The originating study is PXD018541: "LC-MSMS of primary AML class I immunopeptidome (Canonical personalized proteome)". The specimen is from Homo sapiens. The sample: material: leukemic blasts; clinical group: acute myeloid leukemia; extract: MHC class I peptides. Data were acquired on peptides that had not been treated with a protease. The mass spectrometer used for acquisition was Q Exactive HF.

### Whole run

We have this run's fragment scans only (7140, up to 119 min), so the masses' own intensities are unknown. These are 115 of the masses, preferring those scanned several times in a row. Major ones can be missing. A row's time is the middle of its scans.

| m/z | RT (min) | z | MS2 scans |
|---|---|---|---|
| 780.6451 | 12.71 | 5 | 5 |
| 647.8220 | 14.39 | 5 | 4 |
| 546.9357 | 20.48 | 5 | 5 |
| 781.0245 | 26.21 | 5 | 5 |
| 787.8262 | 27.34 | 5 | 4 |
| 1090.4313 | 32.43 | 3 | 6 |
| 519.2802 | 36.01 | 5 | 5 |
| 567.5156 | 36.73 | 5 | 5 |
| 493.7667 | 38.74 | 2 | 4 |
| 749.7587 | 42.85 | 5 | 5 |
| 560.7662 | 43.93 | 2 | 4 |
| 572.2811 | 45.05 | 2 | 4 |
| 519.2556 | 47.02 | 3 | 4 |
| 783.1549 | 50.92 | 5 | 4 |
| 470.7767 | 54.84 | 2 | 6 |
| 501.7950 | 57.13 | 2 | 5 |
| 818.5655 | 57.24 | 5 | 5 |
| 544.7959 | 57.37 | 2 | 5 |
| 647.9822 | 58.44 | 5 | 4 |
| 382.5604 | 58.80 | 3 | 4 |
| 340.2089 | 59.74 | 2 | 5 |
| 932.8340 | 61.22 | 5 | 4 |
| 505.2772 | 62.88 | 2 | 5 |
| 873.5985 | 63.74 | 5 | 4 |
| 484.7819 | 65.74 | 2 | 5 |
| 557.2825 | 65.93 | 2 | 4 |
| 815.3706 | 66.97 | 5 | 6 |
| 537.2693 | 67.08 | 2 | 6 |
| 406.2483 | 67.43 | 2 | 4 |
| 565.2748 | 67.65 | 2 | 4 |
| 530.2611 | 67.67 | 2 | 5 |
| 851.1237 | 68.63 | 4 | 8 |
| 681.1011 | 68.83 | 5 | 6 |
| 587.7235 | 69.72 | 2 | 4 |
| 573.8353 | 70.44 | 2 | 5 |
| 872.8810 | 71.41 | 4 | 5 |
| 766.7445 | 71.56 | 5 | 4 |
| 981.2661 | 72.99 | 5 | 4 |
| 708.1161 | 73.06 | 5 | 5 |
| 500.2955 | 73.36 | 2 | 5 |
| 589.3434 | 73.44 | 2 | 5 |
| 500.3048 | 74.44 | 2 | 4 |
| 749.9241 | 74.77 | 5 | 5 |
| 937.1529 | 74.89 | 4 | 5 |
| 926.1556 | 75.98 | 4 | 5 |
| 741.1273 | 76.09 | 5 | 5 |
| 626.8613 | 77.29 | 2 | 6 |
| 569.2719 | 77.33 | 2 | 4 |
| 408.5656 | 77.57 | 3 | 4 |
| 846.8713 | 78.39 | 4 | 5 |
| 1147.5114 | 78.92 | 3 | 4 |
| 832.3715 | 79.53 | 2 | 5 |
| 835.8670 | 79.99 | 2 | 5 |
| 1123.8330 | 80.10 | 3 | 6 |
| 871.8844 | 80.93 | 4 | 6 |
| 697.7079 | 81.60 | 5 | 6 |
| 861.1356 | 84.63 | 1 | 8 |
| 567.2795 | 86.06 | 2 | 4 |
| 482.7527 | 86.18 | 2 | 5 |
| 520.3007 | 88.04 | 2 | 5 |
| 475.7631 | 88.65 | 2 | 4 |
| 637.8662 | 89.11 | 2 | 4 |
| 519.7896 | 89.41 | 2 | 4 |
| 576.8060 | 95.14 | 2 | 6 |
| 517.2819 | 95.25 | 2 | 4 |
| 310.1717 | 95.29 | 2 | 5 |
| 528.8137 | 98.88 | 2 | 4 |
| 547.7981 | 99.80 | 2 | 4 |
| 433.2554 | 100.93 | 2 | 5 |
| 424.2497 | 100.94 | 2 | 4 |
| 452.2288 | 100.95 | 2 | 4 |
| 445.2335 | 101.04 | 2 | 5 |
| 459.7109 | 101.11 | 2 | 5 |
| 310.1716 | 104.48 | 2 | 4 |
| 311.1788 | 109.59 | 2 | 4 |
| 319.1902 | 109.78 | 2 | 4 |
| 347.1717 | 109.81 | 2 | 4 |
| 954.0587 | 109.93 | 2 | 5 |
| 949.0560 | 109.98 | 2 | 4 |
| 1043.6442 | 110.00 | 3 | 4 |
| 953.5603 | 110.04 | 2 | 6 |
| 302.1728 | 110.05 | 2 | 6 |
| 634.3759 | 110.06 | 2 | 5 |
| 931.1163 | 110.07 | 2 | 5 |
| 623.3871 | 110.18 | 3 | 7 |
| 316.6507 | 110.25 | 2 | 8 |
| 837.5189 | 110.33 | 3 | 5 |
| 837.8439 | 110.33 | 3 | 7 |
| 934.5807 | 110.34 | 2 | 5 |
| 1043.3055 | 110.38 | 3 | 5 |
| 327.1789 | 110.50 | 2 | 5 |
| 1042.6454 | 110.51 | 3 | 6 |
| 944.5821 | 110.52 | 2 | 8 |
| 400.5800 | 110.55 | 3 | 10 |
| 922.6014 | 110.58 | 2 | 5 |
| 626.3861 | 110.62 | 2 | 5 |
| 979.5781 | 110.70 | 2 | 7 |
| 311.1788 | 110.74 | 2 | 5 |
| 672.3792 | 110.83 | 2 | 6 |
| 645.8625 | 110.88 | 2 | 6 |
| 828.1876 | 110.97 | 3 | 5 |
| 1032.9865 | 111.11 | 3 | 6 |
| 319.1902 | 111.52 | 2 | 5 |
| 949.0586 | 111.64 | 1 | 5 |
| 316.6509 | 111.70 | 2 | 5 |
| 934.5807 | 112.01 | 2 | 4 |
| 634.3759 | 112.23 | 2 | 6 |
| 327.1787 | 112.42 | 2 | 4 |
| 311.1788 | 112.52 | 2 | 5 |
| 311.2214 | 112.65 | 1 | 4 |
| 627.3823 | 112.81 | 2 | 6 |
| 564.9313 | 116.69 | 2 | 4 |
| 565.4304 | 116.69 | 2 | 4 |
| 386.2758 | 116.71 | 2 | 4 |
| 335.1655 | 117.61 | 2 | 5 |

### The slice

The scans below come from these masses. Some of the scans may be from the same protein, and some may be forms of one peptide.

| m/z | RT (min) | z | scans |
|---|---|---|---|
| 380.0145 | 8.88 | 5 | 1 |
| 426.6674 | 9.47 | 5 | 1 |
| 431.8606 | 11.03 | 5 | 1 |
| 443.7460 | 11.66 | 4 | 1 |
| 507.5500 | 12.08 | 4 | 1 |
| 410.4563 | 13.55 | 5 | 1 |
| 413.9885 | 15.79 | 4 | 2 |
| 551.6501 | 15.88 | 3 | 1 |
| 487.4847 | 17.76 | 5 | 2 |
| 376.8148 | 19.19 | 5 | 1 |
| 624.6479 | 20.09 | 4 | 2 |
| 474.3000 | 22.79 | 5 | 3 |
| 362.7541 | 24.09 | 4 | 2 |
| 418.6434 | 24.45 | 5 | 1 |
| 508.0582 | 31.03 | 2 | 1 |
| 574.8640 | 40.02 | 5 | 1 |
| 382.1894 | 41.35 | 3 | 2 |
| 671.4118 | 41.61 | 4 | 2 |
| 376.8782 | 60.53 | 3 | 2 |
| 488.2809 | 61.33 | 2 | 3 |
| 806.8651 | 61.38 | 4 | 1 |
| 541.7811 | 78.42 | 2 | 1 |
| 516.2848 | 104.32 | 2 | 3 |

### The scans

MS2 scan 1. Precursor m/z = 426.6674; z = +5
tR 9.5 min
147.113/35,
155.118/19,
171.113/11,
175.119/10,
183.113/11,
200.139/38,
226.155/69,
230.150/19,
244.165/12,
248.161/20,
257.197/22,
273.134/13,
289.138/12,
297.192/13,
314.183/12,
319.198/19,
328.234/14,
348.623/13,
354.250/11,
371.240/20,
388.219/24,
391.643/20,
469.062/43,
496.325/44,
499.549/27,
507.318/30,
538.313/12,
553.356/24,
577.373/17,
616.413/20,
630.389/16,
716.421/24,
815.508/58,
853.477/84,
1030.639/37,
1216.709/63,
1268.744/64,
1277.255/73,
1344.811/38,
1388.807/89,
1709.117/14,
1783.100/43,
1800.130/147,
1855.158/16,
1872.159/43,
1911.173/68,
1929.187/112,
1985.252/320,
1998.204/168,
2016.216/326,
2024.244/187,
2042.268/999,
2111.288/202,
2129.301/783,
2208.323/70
Identified fragments: 630.389 = y5; 815.508 = y7 +GK; 1030.639 = y9 +SK; 1216.709 = y10 +W; 1344.811 = y11 +K; 1800.130 = y15; 1985.252 = y17 +GK; 2042.268 = y18 +G; 1998.204 = b18; 1783.100 = y15-NH3; 2024.244 = y18-H2O; 2129.301 = parent; 200.139 = KA internal; 257.197 = KK internal; 314.183 = GGKA internal; 328.234 = KAK internal
Top candidate: SGGKAKKKKWSKGKVRDKL
ID confidence: 99%

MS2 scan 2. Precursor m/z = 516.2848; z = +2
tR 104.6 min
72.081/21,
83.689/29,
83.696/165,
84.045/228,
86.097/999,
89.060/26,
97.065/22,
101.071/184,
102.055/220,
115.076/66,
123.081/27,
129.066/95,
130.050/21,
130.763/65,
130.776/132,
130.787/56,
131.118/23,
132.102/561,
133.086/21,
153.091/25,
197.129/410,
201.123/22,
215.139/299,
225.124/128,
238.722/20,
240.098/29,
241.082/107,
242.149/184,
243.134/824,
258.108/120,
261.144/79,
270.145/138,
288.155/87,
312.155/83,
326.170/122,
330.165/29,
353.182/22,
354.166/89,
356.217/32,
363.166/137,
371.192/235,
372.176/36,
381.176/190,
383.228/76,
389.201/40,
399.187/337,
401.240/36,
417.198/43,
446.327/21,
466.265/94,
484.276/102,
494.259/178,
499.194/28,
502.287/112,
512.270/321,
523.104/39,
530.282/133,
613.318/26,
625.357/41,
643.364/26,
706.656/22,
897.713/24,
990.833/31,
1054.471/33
Identified fragments: 132.102 = y1 +L; 261.144 = y2 +E; 389.201 = y3 +Q; 502.287 = y4 +L; 243.134 = b2 +EI; 330.165 = b3 +S; 417.198 = b4 +S; 530.282 = b5 +I; 643.364 = b6 +L; 371.192 = y3-H2O; 372.176 = y3-NH3; 484.276 = y4-H2O; 225.124 = b2-H2O; 312.155 = b3-H2O; 399.187 = b4-H2O; 512.270 = b5-H2O; 625.357 = b6-H2O; 102.055 = a1; 215.139 = a2; 201.123 = IS internal; 240.098 = QE-H2O internal; 242.149 = LQ internal; 258.108 = QE internal; 270.145 = ISS-H2O internal; 288.155 = ISS internal; 401.240 = ISSI internal; 84.045 = immonium E-H2O; 86.097 = immonium L/I; 101.071 = immonium Q
Top candidate: EISSILQEL
ID confidence: 99%

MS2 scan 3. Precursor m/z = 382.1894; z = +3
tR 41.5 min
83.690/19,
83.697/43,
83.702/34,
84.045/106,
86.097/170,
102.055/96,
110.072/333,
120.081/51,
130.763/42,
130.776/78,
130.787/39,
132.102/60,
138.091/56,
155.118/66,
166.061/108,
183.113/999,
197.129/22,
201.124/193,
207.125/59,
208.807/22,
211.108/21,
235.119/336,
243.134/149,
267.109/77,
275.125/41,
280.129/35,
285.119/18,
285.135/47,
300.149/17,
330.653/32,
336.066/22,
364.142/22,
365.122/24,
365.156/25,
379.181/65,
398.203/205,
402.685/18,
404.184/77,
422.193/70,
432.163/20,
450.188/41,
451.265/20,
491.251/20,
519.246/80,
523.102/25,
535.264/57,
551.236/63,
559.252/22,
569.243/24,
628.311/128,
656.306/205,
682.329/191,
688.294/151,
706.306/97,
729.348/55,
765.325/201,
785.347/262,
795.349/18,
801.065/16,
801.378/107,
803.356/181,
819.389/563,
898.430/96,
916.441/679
Identified fragments: 132.102 = y1 +L; 398.203 = y3 +HE; 535.264 = y4 +H; 682.329 = y5 +F; 819.389 = y6 +H; 916.441 = y7 +P; 243.134 = y2-H2O; 801.378 = y6-H2O; 898.430 = y7-H2O; 211.108 = b2-H2O; 729.348 = b6-H2O; 102.055 = a1; 201.124 = a2; 197.129 = VP internal; 207.125 = PH-CO internal; 235.119 = PH internal; 267.109 = HE internal; 275.125 = HH internal; 285.135 = HF internal; 422.193 = HFH internal; 519.246 = PHFH internal; 551.236 = FHHE internal; 559.252 = HFHH internal; 656.306 = PHFHH internal; 785.347 = PHFHHE internal; 84.045 = immonium E-H2O; 86.097 = immonium L/I; 110.072 = immonium H; 120.081 = immonium F
Top candidate: EVPHFHHEL
ID confidence: 98%

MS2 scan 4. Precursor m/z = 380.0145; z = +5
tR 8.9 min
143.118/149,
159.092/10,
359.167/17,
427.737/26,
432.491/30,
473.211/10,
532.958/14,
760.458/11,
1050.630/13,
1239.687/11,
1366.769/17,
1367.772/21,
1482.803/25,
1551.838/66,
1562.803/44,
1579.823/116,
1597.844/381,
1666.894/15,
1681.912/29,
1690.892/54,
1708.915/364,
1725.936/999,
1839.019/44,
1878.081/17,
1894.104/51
Identified fragments: 1367.772 = y11; 1482.803 = y12 +D; 1725.936 = y14 +SR; 1839.019 = y15 +I; 1050.630 = y9-NH3; 1708.915 = y14-NH3; 143.118 = a2; 359.167 = SRD internal; 473.211 = SRDN internal; 159.092 = immonium W
Top candidate: GISRDNWHKRRKTGGK
ID confidence: 90%

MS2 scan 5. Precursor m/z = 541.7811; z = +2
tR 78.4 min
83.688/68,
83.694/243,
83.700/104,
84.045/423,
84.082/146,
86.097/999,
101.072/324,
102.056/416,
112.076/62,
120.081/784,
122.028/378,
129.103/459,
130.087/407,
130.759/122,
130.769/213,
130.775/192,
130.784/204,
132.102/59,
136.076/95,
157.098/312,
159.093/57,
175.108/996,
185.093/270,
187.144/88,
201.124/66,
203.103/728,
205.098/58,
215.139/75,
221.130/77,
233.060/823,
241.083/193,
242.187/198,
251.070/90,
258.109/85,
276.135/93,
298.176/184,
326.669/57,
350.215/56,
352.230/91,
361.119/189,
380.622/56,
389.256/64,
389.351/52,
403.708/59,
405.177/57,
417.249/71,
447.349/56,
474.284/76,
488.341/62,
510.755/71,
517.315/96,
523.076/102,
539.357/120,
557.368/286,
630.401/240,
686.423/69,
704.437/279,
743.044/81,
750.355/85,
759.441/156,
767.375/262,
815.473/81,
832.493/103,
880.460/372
Identified fragments: 122.028 = y1 +C; 251.070 = y2 +E; 767.375 = y6; 880.460 = y7 +I; 203.103 = b2 +TT; 557.368 = b5 +IKL; 704.437 = b6 +F; 832.493 = b7 +Q; 233.060 = y2-H2O; 361.119 = y3-H2O; 750.355 = y6-NH3; 185.093 = b2-H2O; 298.176 = b3-H2O; 539.357 = b5-H2O; 686.423 = b6-H2O; 815.473 = b7-NH3; 175.108 = a2; 187.144 = TI-CO internal; 215.139 = TI internal; 242.187 = IK internal; 258.109 = QE internal; 276.135 = FQ internal; 389.256 = KLF internal; 405.177 = FQE internal; 517.315 = KLFQ internal; 84.045 = immonium E-H2O; 84.082 = immonium K-NH3; 86.097 = immonium L/I; 101.072 = immonium Q; 102.056 = immonium E; 120.081 = immonium F
Top candidate: TTIKLFQEC
ID confidence: 99%

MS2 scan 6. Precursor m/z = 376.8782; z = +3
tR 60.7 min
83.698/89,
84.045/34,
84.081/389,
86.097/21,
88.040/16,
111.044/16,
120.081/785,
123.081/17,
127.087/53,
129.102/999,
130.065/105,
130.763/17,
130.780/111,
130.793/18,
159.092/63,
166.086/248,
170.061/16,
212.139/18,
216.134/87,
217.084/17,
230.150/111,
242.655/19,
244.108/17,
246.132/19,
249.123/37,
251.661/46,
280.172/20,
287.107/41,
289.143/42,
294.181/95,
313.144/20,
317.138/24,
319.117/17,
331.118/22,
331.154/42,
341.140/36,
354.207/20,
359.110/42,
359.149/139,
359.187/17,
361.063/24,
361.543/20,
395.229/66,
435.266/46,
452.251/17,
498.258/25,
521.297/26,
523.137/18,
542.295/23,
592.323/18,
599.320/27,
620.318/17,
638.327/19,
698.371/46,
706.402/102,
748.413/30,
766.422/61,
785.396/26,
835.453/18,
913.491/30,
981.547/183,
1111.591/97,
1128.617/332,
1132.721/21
Identified fragments: 166.086 = y1 +F; 294.181 = y2 +K; 395.229 = y3 +T; 542.295 = y4 +F; 599.320 = y5 +G; 785.396 = y6 +W; 913.491 = y7 +K; 521.297 = y8²⁺ +K; 216.134 = b2 +SK; 835.453 = b7; 359.187 = b6-NH3²⁺; 1128.617 = parent; 84.081 = immonium K-NH3; 120.081 = immonium F; 159.092 = immonium W
Top candidate: SKKWGFTKF
ID confidence: 99%

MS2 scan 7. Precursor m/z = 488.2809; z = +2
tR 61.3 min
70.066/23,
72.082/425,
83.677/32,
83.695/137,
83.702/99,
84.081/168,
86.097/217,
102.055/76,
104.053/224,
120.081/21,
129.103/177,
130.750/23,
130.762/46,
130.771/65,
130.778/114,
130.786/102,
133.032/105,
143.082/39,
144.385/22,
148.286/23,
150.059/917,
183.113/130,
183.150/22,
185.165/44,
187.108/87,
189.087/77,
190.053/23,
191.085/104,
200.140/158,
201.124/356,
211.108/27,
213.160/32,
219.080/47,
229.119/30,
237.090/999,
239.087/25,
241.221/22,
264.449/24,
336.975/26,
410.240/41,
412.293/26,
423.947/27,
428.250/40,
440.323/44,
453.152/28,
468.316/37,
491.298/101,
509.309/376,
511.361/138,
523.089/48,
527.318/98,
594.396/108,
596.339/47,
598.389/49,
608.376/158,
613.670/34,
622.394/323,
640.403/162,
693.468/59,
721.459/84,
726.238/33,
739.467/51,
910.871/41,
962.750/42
Identified fragments: 150.059 = y1 +M; 237.090 = y2 +S; 229.119 = b2 +EV; 428.250 = b4 +AK; 527.318 = b5 +V; 640.403 = b6 +I; 739.467 = b7 +V; 219.080 = y2-H2O; 211.108 = b2-H2O; 410.240 = b4-H2O; 509.309 = b5-H2O; 622.394 = b6-H2O; 721.459 = b7-H2O; 102.055 = a1; 201.124 = a2; 185.165 = VI-CO internal; 187.108 = VS internal; 200.140 = AK internal; 213.160 = VI internal; 412.293 = AKVI internal; 440.323 = KVIV internal; 72.082 = immonium V; 84.081 = immonium K-NH3; 86.097 = immonium L/I; 104.053 = immonium M
Top candidate: EVAKVIVSM
ID confidence: 99%

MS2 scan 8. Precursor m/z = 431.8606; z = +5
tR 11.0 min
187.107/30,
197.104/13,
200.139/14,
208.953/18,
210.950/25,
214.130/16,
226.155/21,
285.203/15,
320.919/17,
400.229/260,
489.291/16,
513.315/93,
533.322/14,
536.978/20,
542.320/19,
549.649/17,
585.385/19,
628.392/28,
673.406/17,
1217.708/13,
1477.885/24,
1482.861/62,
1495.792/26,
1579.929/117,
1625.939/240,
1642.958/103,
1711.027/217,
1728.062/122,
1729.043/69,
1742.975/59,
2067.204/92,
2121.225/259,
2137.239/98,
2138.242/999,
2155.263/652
Identified fragments: 187.107 = y2 +PA; 400.229 = y4 +GR; 513.315 = y5 +L; 1217.708 = y10; 1482.861 = y12 +HK; 1742.975 = y14 +PY; 285.203 = b2 +KR; 673.406 = b5 +KPY; 1642.958 = b12; 1625.939 = b12-NH3; 2155.263 = parent
Top candidate: KRKPYHKKRKYELGRPA
ID confidence: 90%

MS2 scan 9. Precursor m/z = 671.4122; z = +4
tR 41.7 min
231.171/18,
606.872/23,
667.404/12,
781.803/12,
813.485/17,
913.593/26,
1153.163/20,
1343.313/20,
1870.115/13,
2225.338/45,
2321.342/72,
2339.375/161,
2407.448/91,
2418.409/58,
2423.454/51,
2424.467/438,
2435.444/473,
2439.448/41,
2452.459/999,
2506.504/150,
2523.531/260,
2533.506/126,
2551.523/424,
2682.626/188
Identified fragments: 231.171 = y2 +VL; 913.593 = b9; 1870.115 = b17; 2225.338 = b20 +KLN; 2339.375 = b21 +N; 2452.459 = b22 +L; 2551.523 = b23 +V; 2321.342 = b21-H2O; 2435.444 = b22-NH3; 2533.506 = b23-H2O; 2424.467 = a22; 2523.531 = a23; 2682.626 = parent
Top candidate: SGGKAKKKKWSKGKVRDKLNNLVL
ID confidence: 90%

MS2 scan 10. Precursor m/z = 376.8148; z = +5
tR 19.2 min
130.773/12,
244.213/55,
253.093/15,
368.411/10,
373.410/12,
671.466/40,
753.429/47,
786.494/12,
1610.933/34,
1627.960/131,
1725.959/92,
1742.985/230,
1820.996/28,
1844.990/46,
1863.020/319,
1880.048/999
Identified fragments: 671.466 = y5; 786.494 = y6 +D; 1627.960 = y12; 1742.985 = y13 +D; 253.093 = b2 +HD; 1610.933 = y12-NH3; 1725.959 = y13-NH3; 373.410 = parent-NH3⁵⁺; 1880.048 = parent
Top candidate: HDSWRQKRDKVRLR
ID confidence: 90%

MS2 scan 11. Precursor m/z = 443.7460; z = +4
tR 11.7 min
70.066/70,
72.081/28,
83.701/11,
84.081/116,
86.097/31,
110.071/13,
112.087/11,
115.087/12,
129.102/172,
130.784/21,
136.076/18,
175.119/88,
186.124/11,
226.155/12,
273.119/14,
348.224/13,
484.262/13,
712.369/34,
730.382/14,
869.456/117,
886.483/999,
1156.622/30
Identified fragments: 730.382 = b6; 886.483 = b7 +R; 129.102 = y1-H2O; 712.369 = b6-H2O; 869.456 = b7-NH3; 72.081 = immonium V; 84.081 = immonium K-NH3; 86.097 = immonium L/I; 110.071 = immonium H; 112.087 = immonium R-NH3
Top candidate: NQFLVQRGIHDAFVK
ID confidence: 55%

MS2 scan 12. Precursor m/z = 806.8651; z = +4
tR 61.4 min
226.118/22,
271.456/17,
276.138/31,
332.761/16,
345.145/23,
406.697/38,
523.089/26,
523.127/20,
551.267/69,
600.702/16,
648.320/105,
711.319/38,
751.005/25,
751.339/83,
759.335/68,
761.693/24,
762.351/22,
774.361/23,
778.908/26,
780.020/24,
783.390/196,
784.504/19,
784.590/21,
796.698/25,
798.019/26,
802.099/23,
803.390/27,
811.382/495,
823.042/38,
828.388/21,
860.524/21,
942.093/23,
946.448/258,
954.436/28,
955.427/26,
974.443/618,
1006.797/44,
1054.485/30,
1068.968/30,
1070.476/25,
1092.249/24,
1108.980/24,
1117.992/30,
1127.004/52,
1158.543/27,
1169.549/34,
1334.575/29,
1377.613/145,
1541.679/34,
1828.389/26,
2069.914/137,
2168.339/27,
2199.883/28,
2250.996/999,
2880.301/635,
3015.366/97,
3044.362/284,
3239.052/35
Identified fragments: 345.145 = y2 +YY; 759.335 = y6; 1377.613 = y11; 2250.996 = y18; 751.005 = y18³⁺; 551.267 = b4; 276.138 = b4²⁺; 648.320 = b5 +P; 811.382 = b6 +Y; 974.443 = b7 +Y; 774.361 = b12²⁺; 2880.301 = b23; 1068.968 = y17-NH3²⁺; 783.390 = a6; 946.448 = a7; 226.118 = PQ internal; 711.319 = PQQYGH internal
Top candidate: HRQEPYYPQQYGHYGYNQRPPYGYY
ID confidence: 90%

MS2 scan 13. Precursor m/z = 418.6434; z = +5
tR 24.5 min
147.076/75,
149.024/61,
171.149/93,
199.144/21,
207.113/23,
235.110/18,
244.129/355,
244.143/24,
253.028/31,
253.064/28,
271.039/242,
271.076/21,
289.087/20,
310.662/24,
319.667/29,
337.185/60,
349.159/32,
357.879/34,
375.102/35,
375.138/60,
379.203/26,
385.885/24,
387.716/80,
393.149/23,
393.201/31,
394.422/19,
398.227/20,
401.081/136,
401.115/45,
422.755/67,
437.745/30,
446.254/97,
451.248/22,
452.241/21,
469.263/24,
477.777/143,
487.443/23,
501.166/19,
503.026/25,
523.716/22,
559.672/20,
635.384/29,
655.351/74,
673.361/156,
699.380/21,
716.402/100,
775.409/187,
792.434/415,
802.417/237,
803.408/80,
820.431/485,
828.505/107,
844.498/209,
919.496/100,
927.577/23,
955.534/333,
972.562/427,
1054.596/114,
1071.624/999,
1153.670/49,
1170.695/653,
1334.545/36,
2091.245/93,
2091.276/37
Identified fragments: 147.076 = y1 +Q; 244.129 = y2 +P; 716.402 = y6; 844.498 = y7 +K; 422.755 = y7²⁺; 972.562 = y8 +Q; 1071.624 = y9 +V; 357.879 = y9³⁺; 1170.695 = y10 +V; 635.384 = y11²⁺ +V; 673.361 = b8; 337.185 = b8²⁺; 820.431 = b9 +F; 919.496 = b10 +V; 699.380 = y6-NH3; 955.534 = y8-NH3; 477.777 = y8-H2O²⁺; 1054.596 = y9-NH3; 1153.670 = y10-NH3; 655.351 = b8-H2O; 802.417 = b9-H2O; 803.408 = b9-NH3; 451.248 = b10-H2O²⁺; 792.434 = a9; 171.149 = VV-CO internal; 199.144 = VV internal; 207.113 = SF-CO internal; 235.110 = SF internal
Top candidate: KGKGASGSFVVVQKSRKTPQ
ID confidence: 90%

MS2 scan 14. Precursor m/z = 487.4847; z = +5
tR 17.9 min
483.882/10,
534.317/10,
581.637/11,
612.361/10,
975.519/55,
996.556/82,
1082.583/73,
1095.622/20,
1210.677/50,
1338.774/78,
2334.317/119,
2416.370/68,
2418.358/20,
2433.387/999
Identified fragments: 1082.583 = y9; 1210.677 = y10 +K; 1338.774 = y11 +K; 2334.317 = y22; 996.556 = b11; 1095.622 = b12 +V; 612.361 = b13²⁺ +K; 483.882 = parent-H2O⁵⁺; 2433.387 = parent
Top candidate: VARKSAPATGGVKKPHRYRPGTV
ID confidence: 60%

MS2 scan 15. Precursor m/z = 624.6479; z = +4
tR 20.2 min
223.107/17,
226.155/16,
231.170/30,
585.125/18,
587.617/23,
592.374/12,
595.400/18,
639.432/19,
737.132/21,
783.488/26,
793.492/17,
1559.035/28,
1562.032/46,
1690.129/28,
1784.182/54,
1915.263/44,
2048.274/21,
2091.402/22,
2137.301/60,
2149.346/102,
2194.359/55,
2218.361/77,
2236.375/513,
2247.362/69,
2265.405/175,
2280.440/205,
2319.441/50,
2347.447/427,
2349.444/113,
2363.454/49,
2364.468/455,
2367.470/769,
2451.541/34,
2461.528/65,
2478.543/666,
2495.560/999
Identified fragments: 231.170 = y2 +VL; 1562.032 = y13; 1690.129 = y14 +K; 1915.263 = y16 +PK; 2280.440 = y19 +YTT; 2367.470 = y20 +S; 2194.359 = b18; 2265.405 = b19 +A; 2364.468 = b20 +V; 2349.444 = y20-H2O; 2347.447 = b20-NH3; 2495.560 = parent; 226.155 = PK internal
Top candidate: KSYTTPKKNKHKRKKVKLAVL
ID confidence: 90%

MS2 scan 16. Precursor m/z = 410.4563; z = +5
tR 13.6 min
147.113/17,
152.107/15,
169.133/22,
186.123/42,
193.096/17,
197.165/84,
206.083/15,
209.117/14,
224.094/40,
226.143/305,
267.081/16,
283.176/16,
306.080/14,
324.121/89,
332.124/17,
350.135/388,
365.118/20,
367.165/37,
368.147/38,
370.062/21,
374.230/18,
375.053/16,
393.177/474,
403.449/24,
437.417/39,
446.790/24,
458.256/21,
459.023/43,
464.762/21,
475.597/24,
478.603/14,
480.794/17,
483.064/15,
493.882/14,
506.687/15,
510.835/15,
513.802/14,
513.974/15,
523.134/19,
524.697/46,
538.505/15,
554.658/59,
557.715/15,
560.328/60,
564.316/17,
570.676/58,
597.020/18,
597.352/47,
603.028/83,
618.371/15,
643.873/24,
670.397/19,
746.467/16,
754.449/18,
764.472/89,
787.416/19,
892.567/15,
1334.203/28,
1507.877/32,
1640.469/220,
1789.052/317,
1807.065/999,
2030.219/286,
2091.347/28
Identified fragments: 147.113 = y1 +K; 764.472 = y6; 892.567 = y7 +K; 446.790 = y7²⁺; 510.835 = y8²⁺ +K; 670.397 = y11²⁺ +STM; 570.676 = y15³⁺; 1807.065 = y16 +P; 603.028 = y16³⁺; 746.467 = y6-H2O; 374.230 = y6-NH3²⁺; 618.371 = y10-NH3²⁺; 1507.877 = y13-NH3; 754.449 = y13-NH3²⁺; 1789.052 = y16-H2O; 283.176 = PGK internal
Top candidate: KLPGKGKSTMKKSFRVKK
ID confidence: 90%

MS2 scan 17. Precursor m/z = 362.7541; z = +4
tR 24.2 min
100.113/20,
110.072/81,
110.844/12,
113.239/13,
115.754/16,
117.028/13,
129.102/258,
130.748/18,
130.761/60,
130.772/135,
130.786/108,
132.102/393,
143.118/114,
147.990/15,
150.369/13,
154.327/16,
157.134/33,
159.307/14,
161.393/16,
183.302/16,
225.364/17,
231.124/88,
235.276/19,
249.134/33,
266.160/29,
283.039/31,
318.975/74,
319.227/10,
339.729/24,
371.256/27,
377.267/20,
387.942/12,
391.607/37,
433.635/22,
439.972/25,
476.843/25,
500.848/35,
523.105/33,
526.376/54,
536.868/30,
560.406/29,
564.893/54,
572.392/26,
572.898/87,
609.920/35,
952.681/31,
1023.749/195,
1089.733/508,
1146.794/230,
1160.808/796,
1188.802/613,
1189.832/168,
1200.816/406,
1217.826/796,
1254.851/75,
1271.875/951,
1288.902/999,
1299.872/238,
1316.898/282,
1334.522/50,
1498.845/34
Against scan 15, this peptide measures about 1047.58 Da lighter. Shifted by that mass: that scan's b18 to 1146.794 (b9 here), b19 to 1217.826 (b10 here), b20 to 1316.898 (b11 here).
Identified fragments: 132.102 = y1 +L; 266.160 = b2 +KH; 339.729 = b5²⁺ +KRK; 1146.794 = b9; 1217.826 = b10 +A; 1316.898 = b11 +V; 377.267 = y7-NH3²⁺; 249.134 = b2-NH3; 564.893 = b9-H2O²⁺; 1200.816 = b10-NH3; 1299.872 = b11-NH3; 1189.832 = a10; 1288.902 = a11; 110.072 = immonium H
Top candidate: KHKRKKVKLAVL
ID confidence: 90%

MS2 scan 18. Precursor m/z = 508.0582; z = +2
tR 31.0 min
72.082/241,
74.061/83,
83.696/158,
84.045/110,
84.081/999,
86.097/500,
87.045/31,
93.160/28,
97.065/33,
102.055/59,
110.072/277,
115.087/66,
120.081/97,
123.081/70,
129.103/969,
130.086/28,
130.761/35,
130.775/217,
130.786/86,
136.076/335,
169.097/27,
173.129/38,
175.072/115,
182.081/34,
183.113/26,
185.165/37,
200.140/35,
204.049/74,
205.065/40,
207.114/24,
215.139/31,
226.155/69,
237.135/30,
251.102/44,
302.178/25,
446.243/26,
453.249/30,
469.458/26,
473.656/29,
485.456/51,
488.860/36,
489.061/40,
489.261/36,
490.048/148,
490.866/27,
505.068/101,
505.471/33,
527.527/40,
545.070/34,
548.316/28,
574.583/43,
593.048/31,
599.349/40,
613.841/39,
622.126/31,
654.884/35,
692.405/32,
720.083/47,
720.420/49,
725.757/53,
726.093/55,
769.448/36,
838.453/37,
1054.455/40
Identified fragments: no assignments
Top candidate: unidentified

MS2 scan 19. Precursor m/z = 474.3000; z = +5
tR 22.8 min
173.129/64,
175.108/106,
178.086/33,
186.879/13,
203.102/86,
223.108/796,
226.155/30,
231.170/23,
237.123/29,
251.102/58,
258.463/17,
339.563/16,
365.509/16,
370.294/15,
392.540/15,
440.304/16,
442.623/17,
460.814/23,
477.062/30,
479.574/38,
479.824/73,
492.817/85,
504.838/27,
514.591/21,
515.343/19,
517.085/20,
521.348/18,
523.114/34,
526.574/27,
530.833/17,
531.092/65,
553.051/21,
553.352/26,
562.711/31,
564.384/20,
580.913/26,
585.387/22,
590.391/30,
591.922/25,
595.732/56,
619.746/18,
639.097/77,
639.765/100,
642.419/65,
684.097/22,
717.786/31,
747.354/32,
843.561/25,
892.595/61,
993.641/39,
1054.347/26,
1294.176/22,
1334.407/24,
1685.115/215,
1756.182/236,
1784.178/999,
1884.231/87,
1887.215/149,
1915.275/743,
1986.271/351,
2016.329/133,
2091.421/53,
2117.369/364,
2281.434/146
Identified fragments: 231.170 = y2 +VL; 591.922 = y10²⁺; 521.348 = y13³⁺ +NKH; 1915.275 = y16 +PKK; 639.097 = y16³⁺; 2016.329 = y17 +T; 2117.369 = y18 +T; 251.102 = b2 +SY; 223.108 = a2
Top candidate: SYTTPKKNKHKRKKVKLAVL
ID confidence: 90%

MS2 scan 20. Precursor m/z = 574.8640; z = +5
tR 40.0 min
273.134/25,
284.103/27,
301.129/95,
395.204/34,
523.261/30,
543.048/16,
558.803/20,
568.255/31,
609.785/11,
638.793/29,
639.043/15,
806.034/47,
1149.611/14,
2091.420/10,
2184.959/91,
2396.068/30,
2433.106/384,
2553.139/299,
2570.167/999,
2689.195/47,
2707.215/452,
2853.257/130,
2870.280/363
Identified fragments: 395.204 = y3 +GYR; 523.261 = y4 +Q; 2433.106 = y18; 2570.167 = y19 +H; 2707.215 = y20 +H; 301.129 = b2 +YH; 2184.959 = b16; 2553.139 = y19-NH3; 2689.195 = y20-H2O; 273.134 = a2; 2870.280 = parent
Top candidate: YHHPQDRDRYYRNYYGYQGYR
ID confidence: 90%

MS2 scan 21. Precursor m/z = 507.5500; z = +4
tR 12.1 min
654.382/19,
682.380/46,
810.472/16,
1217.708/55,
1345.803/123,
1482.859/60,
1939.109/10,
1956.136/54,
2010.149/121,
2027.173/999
Identified fragments: 1217.708 = y10; 1345.803 = y11 +K; 1482.859 = y12 +H; 682.380 = b5; 810.472 = b6 +K; 654.382 = a5; 2027.173 = parent
Top candidate: RKPYHKKRKYELGRPA
ID confidence: 60%

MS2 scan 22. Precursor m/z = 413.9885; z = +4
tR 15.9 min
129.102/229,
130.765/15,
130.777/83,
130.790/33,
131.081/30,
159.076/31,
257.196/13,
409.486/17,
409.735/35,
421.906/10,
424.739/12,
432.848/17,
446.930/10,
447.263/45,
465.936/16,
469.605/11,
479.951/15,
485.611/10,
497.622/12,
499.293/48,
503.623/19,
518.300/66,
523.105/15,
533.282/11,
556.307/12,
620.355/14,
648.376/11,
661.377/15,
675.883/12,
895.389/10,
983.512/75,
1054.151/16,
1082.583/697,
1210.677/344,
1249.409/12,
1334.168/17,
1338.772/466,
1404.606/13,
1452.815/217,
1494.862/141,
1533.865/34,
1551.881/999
Identified fragments: 424.739 = y7²⁺; 1082.583 = y9 +PH; 1210.677 = y10 +K; 1338.772 = y11 +K; 446.930 = y11³⁺; 479.951 = y12³⁺ +V; 1494.862 = y13 +G; 1551.881 = y14 +G; 159.076 = b2 +TG; 533.282 = y9-NH3²⁺; 661.377 = y11-NH3²⁺; 1533.865 = y14-H2O; 131.081 = a2; 409.486 = parent-H2O⁴⁺; 409.735 = parent-NH3⁴⁺; 257.196 = KK internal
Top candidate: TGGVKKPHRYRPGTV
ID confidence: 99%

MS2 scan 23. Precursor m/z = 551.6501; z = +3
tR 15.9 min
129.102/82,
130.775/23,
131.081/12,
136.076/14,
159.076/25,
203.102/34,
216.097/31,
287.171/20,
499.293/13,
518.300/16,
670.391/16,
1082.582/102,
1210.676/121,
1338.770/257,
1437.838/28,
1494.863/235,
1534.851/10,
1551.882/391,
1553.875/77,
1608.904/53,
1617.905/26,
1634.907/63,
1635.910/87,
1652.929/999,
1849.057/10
The same neutral mass as scan 22, at another charge and at about the same time. Recurring here: that scan's b2, y9, y10, y11, y13 and y14.
Identified fragments: 1082.582 = y9; 1210.676 = y10 +K; 1338.770 = y11 +K; 1437.838 = y12 +V; 1494.863 = y13 +G; 1551.882 = y14 +G; 159.076 = b2 +TG; 216.097 = b3 +G; 1534.851 = y14-NH3; 131.081 = a2; 1652.929 = parent; 136.076 = immonium Y
Top candidate: TGGVKKPHRYRPGTV
ID confidence: 90%

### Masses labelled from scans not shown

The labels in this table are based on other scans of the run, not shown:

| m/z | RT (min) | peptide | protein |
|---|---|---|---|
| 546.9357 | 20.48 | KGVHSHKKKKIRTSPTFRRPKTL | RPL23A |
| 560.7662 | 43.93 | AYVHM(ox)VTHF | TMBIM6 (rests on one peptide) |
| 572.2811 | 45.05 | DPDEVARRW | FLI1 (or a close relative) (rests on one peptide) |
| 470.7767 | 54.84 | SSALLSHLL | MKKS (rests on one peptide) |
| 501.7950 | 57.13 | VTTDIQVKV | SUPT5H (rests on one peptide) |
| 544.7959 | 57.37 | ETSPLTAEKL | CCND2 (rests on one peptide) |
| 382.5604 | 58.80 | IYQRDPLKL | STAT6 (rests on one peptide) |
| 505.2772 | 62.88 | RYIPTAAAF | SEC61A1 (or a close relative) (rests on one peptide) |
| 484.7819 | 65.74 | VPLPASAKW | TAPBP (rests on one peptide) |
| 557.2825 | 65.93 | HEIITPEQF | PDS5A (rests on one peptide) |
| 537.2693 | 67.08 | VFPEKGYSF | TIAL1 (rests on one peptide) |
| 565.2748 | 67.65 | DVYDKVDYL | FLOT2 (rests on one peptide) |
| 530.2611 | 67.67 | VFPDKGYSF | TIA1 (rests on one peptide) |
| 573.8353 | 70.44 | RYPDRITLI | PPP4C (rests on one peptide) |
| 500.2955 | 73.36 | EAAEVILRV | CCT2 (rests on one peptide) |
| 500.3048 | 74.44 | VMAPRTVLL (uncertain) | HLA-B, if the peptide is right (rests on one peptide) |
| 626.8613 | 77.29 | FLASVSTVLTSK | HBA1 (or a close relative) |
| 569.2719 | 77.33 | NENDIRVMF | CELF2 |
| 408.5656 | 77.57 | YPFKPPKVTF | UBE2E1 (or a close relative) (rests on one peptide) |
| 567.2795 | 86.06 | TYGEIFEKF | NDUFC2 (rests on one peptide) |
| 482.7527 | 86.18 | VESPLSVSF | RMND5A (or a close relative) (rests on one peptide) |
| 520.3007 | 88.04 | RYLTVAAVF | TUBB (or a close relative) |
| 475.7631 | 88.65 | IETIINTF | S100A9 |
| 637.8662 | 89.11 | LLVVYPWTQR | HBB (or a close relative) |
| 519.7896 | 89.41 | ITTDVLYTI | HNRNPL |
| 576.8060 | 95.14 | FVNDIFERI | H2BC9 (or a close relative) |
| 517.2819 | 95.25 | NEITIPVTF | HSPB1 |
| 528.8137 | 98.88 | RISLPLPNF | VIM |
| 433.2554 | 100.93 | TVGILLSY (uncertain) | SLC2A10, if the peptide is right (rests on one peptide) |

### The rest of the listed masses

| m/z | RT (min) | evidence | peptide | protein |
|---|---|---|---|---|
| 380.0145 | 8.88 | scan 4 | GISRDNWHKRRKTGGK | RPS8 |
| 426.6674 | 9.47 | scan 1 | SGGKAKKKKWSKGKVRDKL | RPS25 |
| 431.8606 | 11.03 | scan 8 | KRKPYHKKRKYELGRPA | RPS8 |
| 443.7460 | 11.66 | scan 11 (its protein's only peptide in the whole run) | NQFLVQRGIHDAFVK (uncertain) | ALDH5A1, if the peptide is right (rests on one peptide) |
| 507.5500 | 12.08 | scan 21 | RKPYHKKRKYELGRPA (uncertain) | RPS8, if the peptide is right |
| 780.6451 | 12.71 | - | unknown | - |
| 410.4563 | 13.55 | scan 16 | KLPGKGKSTMKKSFRVKK | HP1BP3 |
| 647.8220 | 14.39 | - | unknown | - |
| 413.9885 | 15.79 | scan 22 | TGGVKKPHRYRPGTV | H3-4 (or a close relative) |
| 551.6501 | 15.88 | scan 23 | TGGVKKPHRYRPGTV | H3-4 (or a close relative) |
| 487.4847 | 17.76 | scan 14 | VARKSAPATGGVKKPHRYRPGTV (uncertain) | H3-4, if the peptide is right |
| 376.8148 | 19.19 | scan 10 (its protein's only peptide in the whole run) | HDSWRQKRDKVRLR | RPL7L1 (rests on one peptide) |
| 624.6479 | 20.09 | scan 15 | KSYTTPKKNKHKRKKVKLAVL | RPS27A |
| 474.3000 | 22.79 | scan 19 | SYTTPKKNKHKRKKVKLAVL | RPS27A |
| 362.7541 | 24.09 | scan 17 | KHKRKKVKLAVL | RPS27A |
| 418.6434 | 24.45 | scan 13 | KGKGASGSFVVVQKSRKTPQ | HP1BP3 |
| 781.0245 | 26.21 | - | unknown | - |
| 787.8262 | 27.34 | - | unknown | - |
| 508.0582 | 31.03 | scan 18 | unknown | - |
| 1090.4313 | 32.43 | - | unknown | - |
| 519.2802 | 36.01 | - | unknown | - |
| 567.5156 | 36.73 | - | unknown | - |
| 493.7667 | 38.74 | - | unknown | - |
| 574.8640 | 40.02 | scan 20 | YHHPQDRDRYYRNYYGYQGYR | HNRNPUL2 |
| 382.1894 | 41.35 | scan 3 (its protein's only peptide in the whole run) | EVPHFHHEL | PDCD4 (rests on one peptide) |
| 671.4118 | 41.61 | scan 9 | SGGKAKKKKWSKGKVRDKLNNLVL | RPS25 |
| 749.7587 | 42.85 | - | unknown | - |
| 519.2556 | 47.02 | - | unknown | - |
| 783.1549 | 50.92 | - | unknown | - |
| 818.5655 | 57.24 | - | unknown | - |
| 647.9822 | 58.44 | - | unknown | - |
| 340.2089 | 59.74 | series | probably an ethoxylated polymer, one of a series 44.026 Da apart in neutral mass | - |
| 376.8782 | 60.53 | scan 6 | SKKWGFTKF | RPL10L (or a close relative) |
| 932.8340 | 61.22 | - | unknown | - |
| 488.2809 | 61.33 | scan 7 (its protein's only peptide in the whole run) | EVAKVIVSM | AKAP9 (rests on one peptide) |
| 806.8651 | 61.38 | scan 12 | HRQEPYYPQQYGHYGYNQRPPYGYY | - |
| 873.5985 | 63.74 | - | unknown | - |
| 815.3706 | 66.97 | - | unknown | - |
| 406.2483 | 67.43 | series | probably an ethoxylated polymer, one of a series 44.026 Da apart in neutral mass | - |
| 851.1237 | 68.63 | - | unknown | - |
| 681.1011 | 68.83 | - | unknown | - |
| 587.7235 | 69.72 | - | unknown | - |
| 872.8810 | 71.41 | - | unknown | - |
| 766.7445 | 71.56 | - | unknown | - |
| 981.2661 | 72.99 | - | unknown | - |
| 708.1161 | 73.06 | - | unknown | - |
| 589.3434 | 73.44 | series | probably an ethoxylated polymer, one of a series 44.026 Da apart in neutral mass | - |
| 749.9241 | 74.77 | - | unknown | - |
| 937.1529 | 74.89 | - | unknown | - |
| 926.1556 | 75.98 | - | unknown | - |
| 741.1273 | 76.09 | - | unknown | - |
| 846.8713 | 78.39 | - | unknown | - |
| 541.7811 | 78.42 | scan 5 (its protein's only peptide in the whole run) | TTIKLFQEC | HNRNPK (rests on one peptide) |
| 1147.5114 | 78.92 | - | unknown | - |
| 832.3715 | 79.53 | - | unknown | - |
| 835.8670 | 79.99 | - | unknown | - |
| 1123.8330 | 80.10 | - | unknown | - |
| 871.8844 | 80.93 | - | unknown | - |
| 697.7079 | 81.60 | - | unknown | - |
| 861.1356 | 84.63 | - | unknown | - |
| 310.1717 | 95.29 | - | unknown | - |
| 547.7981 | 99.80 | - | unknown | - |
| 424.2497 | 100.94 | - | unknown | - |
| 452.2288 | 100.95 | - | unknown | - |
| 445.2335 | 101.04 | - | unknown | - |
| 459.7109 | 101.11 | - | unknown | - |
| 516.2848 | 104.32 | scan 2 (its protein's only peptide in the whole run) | EISSILQEL | CEP170 (or a close relative) (rests on one peptide) |
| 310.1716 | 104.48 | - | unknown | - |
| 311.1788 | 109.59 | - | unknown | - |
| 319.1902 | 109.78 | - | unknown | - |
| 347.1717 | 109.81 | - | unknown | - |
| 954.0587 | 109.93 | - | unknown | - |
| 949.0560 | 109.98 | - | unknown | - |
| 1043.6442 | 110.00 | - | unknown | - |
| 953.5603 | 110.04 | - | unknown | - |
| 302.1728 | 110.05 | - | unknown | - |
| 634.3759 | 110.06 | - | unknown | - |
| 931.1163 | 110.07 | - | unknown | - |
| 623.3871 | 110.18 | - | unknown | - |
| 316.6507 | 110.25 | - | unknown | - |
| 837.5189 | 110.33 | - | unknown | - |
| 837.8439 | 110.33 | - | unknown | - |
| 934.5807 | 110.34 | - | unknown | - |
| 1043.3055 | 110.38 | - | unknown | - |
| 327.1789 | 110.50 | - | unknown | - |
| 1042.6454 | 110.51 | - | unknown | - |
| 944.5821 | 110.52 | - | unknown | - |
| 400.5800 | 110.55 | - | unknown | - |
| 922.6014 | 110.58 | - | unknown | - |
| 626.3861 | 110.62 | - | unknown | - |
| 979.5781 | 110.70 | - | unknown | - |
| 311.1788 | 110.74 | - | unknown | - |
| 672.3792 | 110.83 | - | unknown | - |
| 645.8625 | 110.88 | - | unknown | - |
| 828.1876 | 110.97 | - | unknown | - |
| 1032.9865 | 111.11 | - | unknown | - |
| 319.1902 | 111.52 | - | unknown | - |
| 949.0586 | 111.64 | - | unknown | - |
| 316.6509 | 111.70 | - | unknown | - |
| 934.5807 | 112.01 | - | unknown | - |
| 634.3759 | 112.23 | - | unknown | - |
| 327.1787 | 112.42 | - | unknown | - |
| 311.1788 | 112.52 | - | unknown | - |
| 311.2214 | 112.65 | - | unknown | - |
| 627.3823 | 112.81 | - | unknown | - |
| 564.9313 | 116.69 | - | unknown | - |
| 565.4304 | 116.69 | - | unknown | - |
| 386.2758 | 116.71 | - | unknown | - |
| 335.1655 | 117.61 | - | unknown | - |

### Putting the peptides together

- Scans 1 and 9: 2 peptides of Small ribosomal subunit protein eS25 (RPS25, P62851). These scans cover residues 26-49 of its 125 residues.
- Scans 4 and 8: 2 peptides of Small ribosomal subunit protein eS8 (RPS8, P62241). These scans cover residues 2-33 of its 208 residues. Scan 21 may belong here too.
- Scans 13 and 16: 2 peptides of Heterochromatin protein 1-binding protein 3 (HP1BP3, Q5SSJ5). These scans cover residues 220-239 and 536-553 of its 553 residues.
- Scans 15, 17 and 19: 3 peptides of Ubiquitin-ribosomal protein eS31 fusion protein (RPS27A, P62979). These scans cover residues 83-103 of its 156 residues.